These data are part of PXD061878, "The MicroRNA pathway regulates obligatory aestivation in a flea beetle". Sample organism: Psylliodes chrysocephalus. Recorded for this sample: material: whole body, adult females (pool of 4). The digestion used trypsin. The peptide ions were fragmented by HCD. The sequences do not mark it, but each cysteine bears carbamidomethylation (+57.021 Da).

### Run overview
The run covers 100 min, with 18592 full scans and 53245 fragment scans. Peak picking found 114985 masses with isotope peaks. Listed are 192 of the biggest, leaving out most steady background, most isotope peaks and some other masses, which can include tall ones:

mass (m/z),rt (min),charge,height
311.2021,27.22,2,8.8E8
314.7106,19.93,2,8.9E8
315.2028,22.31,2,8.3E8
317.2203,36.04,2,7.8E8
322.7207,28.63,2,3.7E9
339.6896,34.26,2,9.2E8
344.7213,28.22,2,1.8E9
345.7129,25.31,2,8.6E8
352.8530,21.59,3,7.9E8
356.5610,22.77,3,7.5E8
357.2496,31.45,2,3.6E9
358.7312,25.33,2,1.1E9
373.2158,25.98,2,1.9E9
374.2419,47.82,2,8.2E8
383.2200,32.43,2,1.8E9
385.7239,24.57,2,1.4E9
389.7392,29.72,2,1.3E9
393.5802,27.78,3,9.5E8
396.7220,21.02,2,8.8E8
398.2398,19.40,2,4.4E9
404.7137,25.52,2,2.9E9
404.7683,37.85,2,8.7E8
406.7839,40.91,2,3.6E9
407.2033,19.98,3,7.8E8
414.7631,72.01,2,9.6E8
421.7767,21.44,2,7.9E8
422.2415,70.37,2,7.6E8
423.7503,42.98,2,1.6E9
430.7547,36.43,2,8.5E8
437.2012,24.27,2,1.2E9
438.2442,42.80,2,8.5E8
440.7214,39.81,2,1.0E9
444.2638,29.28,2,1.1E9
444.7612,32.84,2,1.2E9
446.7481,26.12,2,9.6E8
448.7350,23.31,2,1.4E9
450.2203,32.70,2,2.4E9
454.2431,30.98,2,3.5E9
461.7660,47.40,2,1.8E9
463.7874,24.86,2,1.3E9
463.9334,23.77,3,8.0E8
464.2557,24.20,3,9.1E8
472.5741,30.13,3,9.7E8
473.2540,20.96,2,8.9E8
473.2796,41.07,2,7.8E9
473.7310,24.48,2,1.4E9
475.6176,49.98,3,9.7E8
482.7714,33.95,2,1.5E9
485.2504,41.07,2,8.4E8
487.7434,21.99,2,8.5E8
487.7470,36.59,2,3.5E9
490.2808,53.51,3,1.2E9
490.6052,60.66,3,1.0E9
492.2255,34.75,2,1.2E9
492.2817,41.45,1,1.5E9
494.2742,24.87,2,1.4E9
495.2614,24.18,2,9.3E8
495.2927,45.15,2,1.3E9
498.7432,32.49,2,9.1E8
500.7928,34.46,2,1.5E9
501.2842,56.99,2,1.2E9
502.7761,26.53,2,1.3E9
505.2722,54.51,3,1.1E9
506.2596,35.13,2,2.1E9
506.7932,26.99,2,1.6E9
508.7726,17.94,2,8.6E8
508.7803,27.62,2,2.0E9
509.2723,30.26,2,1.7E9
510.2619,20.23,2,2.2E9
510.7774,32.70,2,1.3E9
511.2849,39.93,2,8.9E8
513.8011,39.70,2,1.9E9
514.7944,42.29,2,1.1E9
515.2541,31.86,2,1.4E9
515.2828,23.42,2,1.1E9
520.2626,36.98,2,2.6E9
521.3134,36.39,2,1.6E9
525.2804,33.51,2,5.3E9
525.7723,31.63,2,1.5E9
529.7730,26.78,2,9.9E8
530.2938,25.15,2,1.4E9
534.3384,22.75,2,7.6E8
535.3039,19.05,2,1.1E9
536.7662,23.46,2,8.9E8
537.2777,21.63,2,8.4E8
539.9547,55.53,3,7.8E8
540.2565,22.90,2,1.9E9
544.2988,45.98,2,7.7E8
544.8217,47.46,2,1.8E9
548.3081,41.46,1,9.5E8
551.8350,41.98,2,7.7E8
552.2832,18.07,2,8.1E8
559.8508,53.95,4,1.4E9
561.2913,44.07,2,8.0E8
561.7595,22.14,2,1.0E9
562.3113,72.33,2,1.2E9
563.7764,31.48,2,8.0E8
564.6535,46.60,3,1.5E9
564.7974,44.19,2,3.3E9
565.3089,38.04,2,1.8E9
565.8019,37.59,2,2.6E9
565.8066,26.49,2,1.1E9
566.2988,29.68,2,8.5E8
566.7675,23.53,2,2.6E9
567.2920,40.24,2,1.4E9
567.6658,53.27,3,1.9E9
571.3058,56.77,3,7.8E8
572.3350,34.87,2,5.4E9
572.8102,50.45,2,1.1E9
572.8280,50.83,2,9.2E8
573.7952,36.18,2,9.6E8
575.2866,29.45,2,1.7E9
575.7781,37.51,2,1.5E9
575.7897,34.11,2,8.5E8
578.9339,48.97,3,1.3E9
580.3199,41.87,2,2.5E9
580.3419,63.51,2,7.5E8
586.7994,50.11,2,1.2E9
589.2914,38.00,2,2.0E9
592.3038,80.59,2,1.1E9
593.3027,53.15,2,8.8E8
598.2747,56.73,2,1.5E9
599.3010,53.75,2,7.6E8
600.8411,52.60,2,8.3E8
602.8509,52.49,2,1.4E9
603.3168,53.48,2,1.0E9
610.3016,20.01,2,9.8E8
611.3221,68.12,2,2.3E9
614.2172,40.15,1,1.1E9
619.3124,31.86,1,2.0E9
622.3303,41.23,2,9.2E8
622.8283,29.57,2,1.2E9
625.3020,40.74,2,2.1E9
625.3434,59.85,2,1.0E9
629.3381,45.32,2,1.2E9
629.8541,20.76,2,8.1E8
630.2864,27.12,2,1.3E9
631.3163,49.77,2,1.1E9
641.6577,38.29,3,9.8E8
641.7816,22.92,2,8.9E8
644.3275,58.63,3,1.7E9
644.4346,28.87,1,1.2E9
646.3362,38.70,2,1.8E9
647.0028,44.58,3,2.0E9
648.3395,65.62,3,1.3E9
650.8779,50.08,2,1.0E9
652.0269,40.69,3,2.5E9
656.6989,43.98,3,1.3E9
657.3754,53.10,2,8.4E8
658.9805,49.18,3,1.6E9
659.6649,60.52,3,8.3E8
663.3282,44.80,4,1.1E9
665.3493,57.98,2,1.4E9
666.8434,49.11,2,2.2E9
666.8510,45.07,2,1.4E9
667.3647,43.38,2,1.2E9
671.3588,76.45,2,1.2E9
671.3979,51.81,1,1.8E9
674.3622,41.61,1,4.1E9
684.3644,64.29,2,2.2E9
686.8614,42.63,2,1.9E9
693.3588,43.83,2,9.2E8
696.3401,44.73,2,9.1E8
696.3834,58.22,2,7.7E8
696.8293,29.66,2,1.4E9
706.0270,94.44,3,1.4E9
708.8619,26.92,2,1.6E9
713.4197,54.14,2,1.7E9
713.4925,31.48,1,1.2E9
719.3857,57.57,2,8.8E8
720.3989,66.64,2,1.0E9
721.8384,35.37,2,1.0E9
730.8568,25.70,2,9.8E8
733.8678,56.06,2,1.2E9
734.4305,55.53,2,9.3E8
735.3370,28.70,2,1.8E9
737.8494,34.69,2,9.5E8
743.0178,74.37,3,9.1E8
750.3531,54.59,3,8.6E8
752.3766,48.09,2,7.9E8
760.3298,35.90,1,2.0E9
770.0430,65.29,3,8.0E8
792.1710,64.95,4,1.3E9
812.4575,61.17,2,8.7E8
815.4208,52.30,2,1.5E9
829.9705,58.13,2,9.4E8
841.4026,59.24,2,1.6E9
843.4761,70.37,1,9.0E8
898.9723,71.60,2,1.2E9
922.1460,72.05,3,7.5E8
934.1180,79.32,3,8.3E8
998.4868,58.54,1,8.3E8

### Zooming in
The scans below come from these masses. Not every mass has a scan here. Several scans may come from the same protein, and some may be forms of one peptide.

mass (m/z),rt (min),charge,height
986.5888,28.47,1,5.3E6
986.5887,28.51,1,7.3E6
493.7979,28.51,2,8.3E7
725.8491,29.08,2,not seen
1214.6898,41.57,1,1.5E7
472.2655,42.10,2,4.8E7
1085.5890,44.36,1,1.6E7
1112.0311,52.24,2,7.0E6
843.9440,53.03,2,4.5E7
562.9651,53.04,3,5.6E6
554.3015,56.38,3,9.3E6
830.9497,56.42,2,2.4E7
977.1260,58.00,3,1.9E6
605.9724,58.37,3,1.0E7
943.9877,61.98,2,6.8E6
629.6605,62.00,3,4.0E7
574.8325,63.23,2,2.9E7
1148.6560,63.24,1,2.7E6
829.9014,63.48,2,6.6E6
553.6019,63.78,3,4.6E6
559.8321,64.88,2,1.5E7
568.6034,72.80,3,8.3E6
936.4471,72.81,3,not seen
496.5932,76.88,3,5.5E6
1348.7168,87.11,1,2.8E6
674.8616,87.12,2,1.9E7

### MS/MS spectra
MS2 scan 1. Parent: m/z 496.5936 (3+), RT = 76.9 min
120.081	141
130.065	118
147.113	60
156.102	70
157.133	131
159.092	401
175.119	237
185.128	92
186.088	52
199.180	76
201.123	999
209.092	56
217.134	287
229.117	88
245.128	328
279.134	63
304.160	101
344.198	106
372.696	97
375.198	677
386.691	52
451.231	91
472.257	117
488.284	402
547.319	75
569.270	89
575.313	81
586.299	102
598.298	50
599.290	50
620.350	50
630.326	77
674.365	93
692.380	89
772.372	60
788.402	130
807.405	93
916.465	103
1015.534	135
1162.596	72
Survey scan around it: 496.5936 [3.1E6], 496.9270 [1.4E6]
Match: DIPFVQNWIAER (confidence 0.99)
Peak annotations: 120.081 [Imm-F], 157.133 [IA-CO internal], 159.092 [Imm-W], 175.119 [y1], 185.128 [IA internal], 201.123 [a2], 217.134 [PF-CO internal], 229.117 [b2], 245.128 [PF internal], 304.160 [y2], 344.198 [PFV internal], 375.198 [y3], 472.257 [PFVQ internal], 488.284 [y4], 586.299 [PFVQN internal], 630.326 [y10^2+], 674.365 [y5], 772.372 [PFVQNW internal], 788.402 [y6], 916.465 [y7], 1015.534 [y8], 1162.596 [y9]

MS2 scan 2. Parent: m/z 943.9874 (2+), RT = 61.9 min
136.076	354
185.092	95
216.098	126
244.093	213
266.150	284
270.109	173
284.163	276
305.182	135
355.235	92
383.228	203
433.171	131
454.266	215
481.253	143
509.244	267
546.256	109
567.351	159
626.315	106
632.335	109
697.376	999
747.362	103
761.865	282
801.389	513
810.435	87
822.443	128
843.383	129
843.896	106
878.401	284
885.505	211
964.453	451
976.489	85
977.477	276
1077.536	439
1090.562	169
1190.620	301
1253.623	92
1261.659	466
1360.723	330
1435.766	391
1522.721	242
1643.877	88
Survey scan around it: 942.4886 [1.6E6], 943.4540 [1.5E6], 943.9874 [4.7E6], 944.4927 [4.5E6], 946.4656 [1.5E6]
Match: NEPSVVAIIYPFTGDHK (confidence 0.90)
Peak annotations: 136.076 [Imm-Y], 185.092 [PS internal], 216.098 [a2], 244.093 [b2], 383.228 [PSVV internal], 454.266 [PSVVA internal], 567.351 [PSVVAI internal], 626.315 [b6], 801.389 [y7], 810.435 [b8], 822.443 [y15^2+], 964.453 [y8], 1077.536 [y9], 1190.620 [y10], 1261.659 [y11], 1360.723 [y12], 1643.877 [y15]

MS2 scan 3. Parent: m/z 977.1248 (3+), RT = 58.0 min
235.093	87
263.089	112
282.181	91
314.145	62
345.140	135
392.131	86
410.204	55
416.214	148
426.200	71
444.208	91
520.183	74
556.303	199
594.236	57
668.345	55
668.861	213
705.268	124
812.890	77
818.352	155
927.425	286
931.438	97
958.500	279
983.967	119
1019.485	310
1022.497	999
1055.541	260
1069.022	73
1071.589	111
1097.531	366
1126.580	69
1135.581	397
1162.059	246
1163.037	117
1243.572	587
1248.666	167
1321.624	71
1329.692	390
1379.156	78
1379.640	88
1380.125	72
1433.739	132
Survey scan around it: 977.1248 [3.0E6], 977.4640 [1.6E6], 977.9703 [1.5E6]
Match: ATDGVYEGVAIGGDRYPGTTFMDHIMR (confidence 0.90)
Peak annotations: 345.140 [b4], 416.214 [a5], 426.200 [b5-H2O], 444.208 [b5], 556.303 [y4], 812.890 [b16^2+], 927.425 [y16^2+], 931.438 [y7-H2O], 983.967 [y17^2+], 1019.485 [y18^2+], 1069.022 [y19^2+], 1097.531 [y20^2+], 1162.059 [y21^2+], 1243.572 [y22^2+], 1321.624 [y24^2+], 1379.156 [y25^2+]
Probable second peptide in the scan: MMEQGQILPQEFNM(ox)LK, charge 2, m/z 976.97; its peaks: 263.089 [b2], 392.131 [b3], 668.345 [y5], 705.268 [b6], 818.352 [b7], 1022.497 [y8], 1135.581 [y9], 1248.666 [y10], 1433.739 [y12]

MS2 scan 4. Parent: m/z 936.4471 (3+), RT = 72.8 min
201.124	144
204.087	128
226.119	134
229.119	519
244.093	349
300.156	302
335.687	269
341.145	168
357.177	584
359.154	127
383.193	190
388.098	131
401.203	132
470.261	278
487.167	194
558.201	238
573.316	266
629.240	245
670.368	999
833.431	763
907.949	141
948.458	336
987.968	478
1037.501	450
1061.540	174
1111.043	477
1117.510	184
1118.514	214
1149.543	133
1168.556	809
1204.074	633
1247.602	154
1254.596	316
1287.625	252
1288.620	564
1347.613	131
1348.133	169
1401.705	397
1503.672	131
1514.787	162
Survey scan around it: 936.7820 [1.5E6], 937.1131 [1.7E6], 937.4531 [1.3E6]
Match: LDATADFVCRPQWGEIDYPPPFGR (confidence 0.99)
Peak annotations: 201.124 [a2], 226.119 [PQ internal], 229.119 [b2], 300.156 [b3], 335.687 [y6^2+], 359.154 [DATA internal], 383.193 [b4-H2O], 401.203 [b4], 573.316 [y5], 670.368 [y6], 833.431 [y7], 907.949 [y15^2+], 948.458 [y8], 987.968 [b17^2+], 1037.501 [y17^2+], 1061.540 [y9], 1111.043 [y18^2+], 1149.543 [b10], 1168.556 [y19^2+], 1204.074 [y20^2+], 1247.602 [y11], 1254.596 [y21^2+], 1347.613 [y23^2+]

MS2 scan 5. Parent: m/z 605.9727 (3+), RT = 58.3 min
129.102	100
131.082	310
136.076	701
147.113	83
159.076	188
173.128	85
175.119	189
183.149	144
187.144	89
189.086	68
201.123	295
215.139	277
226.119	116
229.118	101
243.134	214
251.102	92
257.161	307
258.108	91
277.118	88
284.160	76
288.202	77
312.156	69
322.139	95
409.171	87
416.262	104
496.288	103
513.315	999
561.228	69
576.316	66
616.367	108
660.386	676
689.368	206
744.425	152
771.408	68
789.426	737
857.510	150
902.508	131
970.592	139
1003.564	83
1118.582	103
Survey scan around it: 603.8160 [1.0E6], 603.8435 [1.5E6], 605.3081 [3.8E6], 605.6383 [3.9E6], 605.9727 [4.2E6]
Match: SAYSSTVDTLEFPQIR with an M+2 precursor (confidence 0.99)
Peak annotations: 131.082 [a2], 136.076 [Imm-Y], 159.076 [b2], 173.128 [TV-CO internal], 175.119 [y1], 187.144 [TL-CO internal], 189.086 [ST internal], 201.123 [TV internal], 215.139 [TL internal], 226.119 [PQ internal], 243.134 [LE internal], 251.102 [YS internal], 257.161 [y4^2+], 277.118 [EF internal], 288.202 [y2], 322.139 [b3], 409.171 [b4], 416.262 [y3], 496.288 [y4-NH3], 513.315 [y4], 660.386 [y5], 771.408 [y6-H2O], 789.426 [y6], 902.508 [y7], 1003.564 [y8], 1118.582 [y9]

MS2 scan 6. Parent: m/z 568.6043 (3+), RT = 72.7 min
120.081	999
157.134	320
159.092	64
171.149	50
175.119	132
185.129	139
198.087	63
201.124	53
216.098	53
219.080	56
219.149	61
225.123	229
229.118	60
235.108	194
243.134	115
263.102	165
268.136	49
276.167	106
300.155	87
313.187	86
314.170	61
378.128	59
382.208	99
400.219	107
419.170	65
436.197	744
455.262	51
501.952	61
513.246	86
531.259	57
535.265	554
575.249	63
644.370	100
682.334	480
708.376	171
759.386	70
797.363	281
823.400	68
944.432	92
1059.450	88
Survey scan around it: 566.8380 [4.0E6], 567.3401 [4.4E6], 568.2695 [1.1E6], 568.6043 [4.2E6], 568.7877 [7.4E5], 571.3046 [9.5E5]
Match: AIQSMLDFDFVCTR with an M+1 precursor (confidence 0.99)
Peak annotations: 120.081 [Imm-F], 157.134 [a2], 175.119 [y1], 185.129 [b2], 198.087 [QS-H2O internal], 201.124 [LD-CO internal], 216.098 [QS internal], 219.080 [SM internal], 229.118 [LD internal], 235.108 [DF-CO internal], 263.102 [DF internal], 268.136 [y4^2+], 276.167 [y2], 313.187 [b3], 378.128 [DFD internal], 382.208 [b4-H2O], 400.219 [b4], 419.170 [y3-NH3], 436.197 [y3], 513.246 [b5-H2O], 531.259 [b5], 535.265 [y4], 682.334 [y5], 797.363 [y6], 944.432 [y7], 1059.450 [y8]

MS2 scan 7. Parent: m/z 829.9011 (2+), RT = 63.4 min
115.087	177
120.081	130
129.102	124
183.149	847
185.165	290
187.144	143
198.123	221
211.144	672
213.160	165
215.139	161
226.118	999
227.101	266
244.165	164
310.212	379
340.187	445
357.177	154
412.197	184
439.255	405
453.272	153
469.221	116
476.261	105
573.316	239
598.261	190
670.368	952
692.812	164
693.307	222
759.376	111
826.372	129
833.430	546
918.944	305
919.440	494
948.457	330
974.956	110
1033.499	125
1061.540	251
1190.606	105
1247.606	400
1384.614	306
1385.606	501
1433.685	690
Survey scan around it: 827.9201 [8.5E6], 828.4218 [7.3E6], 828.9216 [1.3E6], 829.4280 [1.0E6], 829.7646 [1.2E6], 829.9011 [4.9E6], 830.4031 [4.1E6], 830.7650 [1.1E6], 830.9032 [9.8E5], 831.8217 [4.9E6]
Against scan 4, the neutral mass is about 1148.53 Da lighter. Shared peaks include that scan's y5, y6, y7, y8, y9 and y11.
Match: PQWGEIDYPPPFGR (confidence 0.99)
Peak annotations: 120.081 [Imm-F], 198.123 [a2], 226.118 [b2], 412.197 [b3], 469.221 [b4], 476.261 [y4], 573.316 [y5], 598.261 [b5], 670.368 [y6], 826.372 [b7], 833.430 [y7], 948.457 [y8], 1061.540 [y9], 1247.606 [y11], 1433.685 [y12]

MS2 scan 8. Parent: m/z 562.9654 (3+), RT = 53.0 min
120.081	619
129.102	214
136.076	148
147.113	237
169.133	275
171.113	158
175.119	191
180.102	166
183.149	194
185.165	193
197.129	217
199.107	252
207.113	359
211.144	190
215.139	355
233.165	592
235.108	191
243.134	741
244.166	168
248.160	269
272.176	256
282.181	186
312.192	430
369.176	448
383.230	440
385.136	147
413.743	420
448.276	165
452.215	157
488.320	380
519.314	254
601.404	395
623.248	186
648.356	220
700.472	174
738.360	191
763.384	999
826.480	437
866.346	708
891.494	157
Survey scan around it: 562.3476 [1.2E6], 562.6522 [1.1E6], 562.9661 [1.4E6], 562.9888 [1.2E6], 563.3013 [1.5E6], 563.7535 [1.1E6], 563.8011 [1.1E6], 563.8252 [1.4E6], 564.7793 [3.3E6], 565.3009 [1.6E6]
Match: LEVPVGDTIDEASITK (confidence 0.90)
Peak annotations: 129.102 [y1-H2O], 147.113 [y1], 215.139 [a2], 243.134 [b2], 248.160 [y2], 369.176 [PVGD internal], 448.276 [y4], 519.314 [y5], 648.356 [y6], 763.384 [y7]

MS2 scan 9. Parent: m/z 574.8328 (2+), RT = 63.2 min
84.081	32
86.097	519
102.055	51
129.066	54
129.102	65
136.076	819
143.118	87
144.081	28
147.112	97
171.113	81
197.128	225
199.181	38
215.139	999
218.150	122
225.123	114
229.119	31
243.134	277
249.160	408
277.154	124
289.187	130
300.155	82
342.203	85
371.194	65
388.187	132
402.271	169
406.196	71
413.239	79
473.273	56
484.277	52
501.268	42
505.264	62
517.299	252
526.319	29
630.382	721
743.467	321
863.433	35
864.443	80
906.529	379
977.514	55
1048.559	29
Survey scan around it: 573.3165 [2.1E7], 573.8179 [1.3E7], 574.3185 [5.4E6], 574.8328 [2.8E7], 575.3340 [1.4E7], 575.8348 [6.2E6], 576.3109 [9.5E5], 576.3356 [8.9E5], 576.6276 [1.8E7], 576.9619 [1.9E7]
Match: EIYILDLAAK (confidence 0.99)
Peak annotations: 84.081 [Imm-K-NH3], 86.097 [Imm-L/I], 102.055 [a1], 129.102 [y1-H2O], 136.076 [Imm-Y], 147.112 [y1], 215.139 [a2], 218.150 [y2], 225.123 [b2-H2O], 229.119 [LD internal], 243.134 [b2], 249.160 [IY-CO internal], 277.154 [IY internal], 289.187 [y3], 300.155 [DLA internal], 342.203 [ILD internal], 371.194 [DLAA internal], 388.187 [b3-H2O], 402.271 [y4], 406.196 [b3], 413.239 [LDLA internal], 501.268 [b4-H2O], 505.264 [YILD internal], 517.299 [y5], 630.382 [y6], 743.467 [y7], 906.529 [y8]

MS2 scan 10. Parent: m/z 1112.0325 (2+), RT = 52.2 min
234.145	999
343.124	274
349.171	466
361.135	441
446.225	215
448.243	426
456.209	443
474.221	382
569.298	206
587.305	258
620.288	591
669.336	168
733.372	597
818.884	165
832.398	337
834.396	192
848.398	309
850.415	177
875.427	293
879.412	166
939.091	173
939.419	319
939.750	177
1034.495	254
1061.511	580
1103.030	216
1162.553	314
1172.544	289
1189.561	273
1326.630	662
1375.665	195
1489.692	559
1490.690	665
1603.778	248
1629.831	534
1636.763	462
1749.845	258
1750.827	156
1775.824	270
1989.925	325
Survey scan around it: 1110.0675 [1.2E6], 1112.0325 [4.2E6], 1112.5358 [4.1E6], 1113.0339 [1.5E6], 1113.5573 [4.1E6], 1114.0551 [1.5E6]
Match: SGDTILFYHQGGVDIGDVDSK (confidence 0.99)
Peak annotations: 234.145 [y2], 343.124 [b4-H2O], 349.171 [y3], 361.135 [b4], 446.225 [a5], 448.243 [y4], 456.209 [b5-H2O], 474.221 [b5], 569.298 [b6-H2O], 587.305 [b6], 620.288 [y6], 733.372 [y7], 818.884 [y15^2+], 848.398 [y8], 875.427 [y16^2+], 1034.495 [b9], 1061.511 [y11], 1103.030 [precursor-H2O^2+], 1162.553 [b10], 1172.544 [y12-NH3], 1189.561 [y12], 1326.630 [y13], 1375.665 [b13], 1489.692 [y14], 1490.690 [b14], 1603.778 [b15], 1636.763 [y15], 1749.845 [y16], 1775.824 [b17], 1989.925 [b19]

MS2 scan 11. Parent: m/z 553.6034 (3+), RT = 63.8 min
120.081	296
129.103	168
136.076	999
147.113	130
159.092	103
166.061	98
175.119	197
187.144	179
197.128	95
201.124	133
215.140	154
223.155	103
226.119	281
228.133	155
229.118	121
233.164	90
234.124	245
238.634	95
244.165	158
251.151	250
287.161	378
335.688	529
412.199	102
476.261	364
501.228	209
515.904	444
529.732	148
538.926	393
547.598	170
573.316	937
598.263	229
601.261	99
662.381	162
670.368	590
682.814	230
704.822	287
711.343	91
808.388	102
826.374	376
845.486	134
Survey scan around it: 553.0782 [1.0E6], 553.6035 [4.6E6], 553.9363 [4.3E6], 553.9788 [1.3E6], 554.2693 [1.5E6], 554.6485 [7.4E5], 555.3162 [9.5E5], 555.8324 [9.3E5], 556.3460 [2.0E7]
Same neutral mass as scan 7, at another charge and at about the same time. The peaks in common include that scan's b2, b3, b5, b7, y4, y5 and y6.
Match: PQWGEIDYPPPFGR (confidence 0.99)
Peak annotations: 120.081 [Imm-F], 136.076 [Imm-Y], 159.092 [Imm-W], 175.119 [y1], 201.124 [ID-CO internal], 226.119 [b2], 229.118 [ID internal], 238.634 [y4^2+], 287.161 [y5^2+], 335.688 [y6^2+], 412.199 [b3], 476.261 [y4], 547.598 [precursor-H2O^3+], 573.316 [y5], 598.263 [b5], 670.368 [y6], 711.343 [b6], 826.374 [b7]

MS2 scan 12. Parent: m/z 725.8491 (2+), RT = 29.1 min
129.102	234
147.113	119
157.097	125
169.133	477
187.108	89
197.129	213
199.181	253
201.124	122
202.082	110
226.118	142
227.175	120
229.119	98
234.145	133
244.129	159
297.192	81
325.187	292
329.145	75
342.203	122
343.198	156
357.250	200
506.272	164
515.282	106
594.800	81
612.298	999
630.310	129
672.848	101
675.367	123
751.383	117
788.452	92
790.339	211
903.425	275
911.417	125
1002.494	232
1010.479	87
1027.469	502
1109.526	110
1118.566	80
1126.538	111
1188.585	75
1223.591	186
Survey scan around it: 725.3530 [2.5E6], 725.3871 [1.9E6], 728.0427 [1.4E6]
Match: SGGMSNELNN(deam)IVSK (confidence 0.45); or SGGMSNELN(deam)NIVSK (confidence 0.40)
The fragments leave the site open.
Peak annotations, assuming the first: 129.102 [y1-H2O], 147.113 [y1], 202.082 [b3], 234.145 [y2], 675.367 [y6], 788.452 [y7], 1118.566 [y10]

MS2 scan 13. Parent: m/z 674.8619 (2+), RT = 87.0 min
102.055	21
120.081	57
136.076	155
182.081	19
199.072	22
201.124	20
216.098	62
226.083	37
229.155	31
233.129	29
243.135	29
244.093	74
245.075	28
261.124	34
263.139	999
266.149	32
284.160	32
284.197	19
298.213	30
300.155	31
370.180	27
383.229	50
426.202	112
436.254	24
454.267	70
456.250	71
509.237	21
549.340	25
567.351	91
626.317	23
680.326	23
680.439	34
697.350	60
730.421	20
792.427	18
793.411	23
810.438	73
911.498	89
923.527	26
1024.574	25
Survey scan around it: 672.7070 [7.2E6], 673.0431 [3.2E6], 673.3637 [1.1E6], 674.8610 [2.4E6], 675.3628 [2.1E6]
Relative to scan 2, this peptide measures about 538.25 Da lighter. Recurring here: scan 2's b2, b6 and b8. Shifted by that mass: that scan's y7 to 263.139 (y2 here), y8 to 426.202 (y3 here).
Match: NEPSVVAIIYPF (confidence 0.99)
Peak annotations: 102.055 [Imm-E], 120.081 [Imm-F], 136.076 [Imm-Y], 216.098 [a2], 226.083 [b2-H2O], 233.129 [YP-CO internal], 244.093 [b2], 261.124 [YP internal], 263.139 [y2], 266.149 [PSV-H2O internal], 284.160 [PSV internal], 284.197 [VAI internal], 298.213 [AII internal], 383.229 [PSVV internal], 426.202 [y3], 454.267 [PSVVA internal], 509.237 [b5-H2O], 567.351 [PSVVAI internal], 626.317 [b6], 680.326 [b7-NH3], 697.350 [b7], 792.427 [b8-H2O], 793.411 [b8-NH3], 810.438 [b8], 923.527 [b9]

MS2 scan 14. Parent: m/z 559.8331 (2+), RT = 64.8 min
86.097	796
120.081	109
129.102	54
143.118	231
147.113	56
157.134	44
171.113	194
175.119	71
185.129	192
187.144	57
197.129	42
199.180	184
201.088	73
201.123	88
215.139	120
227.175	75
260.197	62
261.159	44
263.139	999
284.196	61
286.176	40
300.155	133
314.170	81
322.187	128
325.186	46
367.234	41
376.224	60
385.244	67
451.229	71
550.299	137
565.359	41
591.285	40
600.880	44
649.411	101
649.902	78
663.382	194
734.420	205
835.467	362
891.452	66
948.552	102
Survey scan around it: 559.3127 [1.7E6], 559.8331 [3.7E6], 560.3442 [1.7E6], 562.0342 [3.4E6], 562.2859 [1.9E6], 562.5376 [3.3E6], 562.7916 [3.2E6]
Match: GIITALVEFR (confidence 0.99)
Peak annotations: 86.097 [Imm-L/I], 120.081 [Imm-F], 143.118 [a2], 157.134 [AL-CO internal], 171.113 [b2], 175.119 [y1], 185.129 [AL internal], 187.144 [IT-CO internal], 197.129 [IT-H2O internal], 199.180 [II-CO internal], 215.139 [IT internal], 227.175 [II internal], 284.196 [b3], 286.176 [ITA internal], 322.187 [y2], 367.234 [b4-H2O], 385.244 [b4], 451.229 [y3], 550.299 [y4], 663.382 [y5], 734.420 [y6], 835.467 [y7], 948.552 [y8]

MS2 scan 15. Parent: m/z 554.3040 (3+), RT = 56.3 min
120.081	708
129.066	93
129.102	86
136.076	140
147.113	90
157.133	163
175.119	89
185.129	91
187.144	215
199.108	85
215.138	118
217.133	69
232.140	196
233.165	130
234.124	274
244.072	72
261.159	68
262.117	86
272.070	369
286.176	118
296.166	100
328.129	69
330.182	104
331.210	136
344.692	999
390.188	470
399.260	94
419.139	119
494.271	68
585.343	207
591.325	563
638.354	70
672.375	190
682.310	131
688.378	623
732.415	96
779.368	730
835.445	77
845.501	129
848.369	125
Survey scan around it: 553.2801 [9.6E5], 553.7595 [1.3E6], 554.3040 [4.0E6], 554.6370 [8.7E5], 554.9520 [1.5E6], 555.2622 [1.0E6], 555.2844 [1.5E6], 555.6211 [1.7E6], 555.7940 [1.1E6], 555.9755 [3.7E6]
Match: TIAIIAEGIPENYTR (confidence 0.90)
Peak annotations: 136.076 [Imm-Y], 175.119 [y1], 187.144 [a2], 215.138 [b2], 286.176 [b3], 390.188 [y6^2+], 399.260 [b4], 682.310 [y5], 779.368 [y6]

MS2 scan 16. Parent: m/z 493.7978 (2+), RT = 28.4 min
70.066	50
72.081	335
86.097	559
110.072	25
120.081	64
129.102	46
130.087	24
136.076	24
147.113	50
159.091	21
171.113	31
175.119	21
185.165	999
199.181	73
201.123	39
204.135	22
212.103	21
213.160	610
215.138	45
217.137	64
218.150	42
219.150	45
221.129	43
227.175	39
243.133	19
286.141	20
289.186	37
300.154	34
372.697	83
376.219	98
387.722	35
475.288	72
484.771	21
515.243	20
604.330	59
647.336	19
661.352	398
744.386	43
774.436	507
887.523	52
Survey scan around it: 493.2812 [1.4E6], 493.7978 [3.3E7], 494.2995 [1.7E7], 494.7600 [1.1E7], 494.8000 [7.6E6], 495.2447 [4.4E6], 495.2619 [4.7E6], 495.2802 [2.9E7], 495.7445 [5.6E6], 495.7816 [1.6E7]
Match: VLLGEVSAAK (confidence 0.99)
Peak annotations: 72.081 [Imm-V], 86.097 [Imm-L/I], 129.102 [y1-H2O], 130.087 [y1-NH3], 147.113 [y1], 171.113 [LG internal], 185.165 [a2], 199.181 [LL-CO internal], 201.123 [y2-NH3], 213.160 [b2], 218.150 [y2], 227.175 [LL internal], 286.141 [GEV internal], 289.186 [y3], 300.154 [LGE internal], 376.219 [y4], 387.722 [y8^2+], 475.288 [y5], 604.330 [y6], 661.352 [y7], 774.436 [y8], 887.523 [y9]

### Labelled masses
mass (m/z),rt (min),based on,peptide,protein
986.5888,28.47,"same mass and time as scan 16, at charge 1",VLLGEVSAAK,ATP-citrate synthase (A0A9P0CK62)
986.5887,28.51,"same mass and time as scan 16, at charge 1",VLLGEVSAAK,ATP-citrate synthase (A0A9P0CK62)
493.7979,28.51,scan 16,VLLGEVSAAK,ATP-citrate synthase (A0A9P0CK62)
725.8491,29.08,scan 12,SGGMSNELNN(deam)IVSK (site uncertain),ATP-citrate synthase (A0A9P0CK62)
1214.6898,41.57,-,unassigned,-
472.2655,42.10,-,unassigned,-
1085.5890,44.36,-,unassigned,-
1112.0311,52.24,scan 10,SGDTILFYHQGGVDIGDVDSK,ATP-citrate synthase (A0A9P0CK62)
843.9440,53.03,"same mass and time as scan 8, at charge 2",LEVPVGDTIDEASITK,ATP-citrate synthase (A0A9P0CK62)
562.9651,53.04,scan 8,LEVPVGDTIDEASITK,ATP-citrate synthase (A0A9P0CK62)
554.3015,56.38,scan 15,TIAIIAEGIPENYTR,ATP-citrate synthase (A0A9P0CK62)
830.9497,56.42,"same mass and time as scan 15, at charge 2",TIAIIAEGIPENYTR,ATP-citrate synthase (A0A9P0CK62)
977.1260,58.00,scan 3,ATDGVYEGVAIGGDRYPGTTFMDHIMR,ATP-citrate synthase (A0A9P0CK62)
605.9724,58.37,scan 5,SAYSSTVDTLEFPQIR with an M+2 precursor,ATP-citrate synthase (A0A9P0CK62)
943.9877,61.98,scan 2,NEPSVVAIIYPFTGDHK,ATP-citrate synthase (A0A9P0CK62)
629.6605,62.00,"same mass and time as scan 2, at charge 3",NEPSVVAIIYPFTGDHK,ATP-citrate synthase (A0A9P0CK62)
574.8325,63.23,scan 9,EIYILDLAAK,ATP-citrate synthase (A0A9P0CK62)
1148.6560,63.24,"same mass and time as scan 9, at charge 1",EIYILDLAAK,ATP-citrate synthase (A0A9P0CK62)
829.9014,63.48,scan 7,PQWGEIDYPPPFGR,ATP-citrate synthase (A0A9P0CK62)
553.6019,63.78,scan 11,PQWGEIDYPPPFGR,ATP-citrate synthase (A0A9P0CK62)
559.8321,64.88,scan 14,GIITALVEFR,ATP-citrate synthase (A0A9P0CK62)
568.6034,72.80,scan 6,AIQSMLDFDFVCTR with an M+1 precursor,ATP-citrate synthase (A0A9P0CK62)
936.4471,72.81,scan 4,LDATADFVCRPQWGEIDYPPPFGR,ATP-citrate synthase (A0A9P0CK62)
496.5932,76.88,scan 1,DIPFVQNWIAER,ATP-citrate synthase (A0A9P0CK62)
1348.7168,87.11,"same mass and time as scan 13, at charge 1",NEPSVVAIIYPF,ATP-citrate synthase (A0A9P0CK62)
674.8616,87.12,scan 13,NEPSVVAIIYPF,ATP-citrate synthase (A0A9P0CK62)

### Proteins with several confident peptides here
- Scans 1, 2, 3, 4, 5, 6, 7, 8, 9, 10, 11, 12, 13, 14, 15 and 16: 15 peptides of ATP-citrate synthase (PSYICH_LOCUS3022, A0A9P0CK62). These scans cover residues 76-87, 127-147, 151-176, 210-243, 355-364, 506-536, 575-605 and 661-701 of its 1101 residues.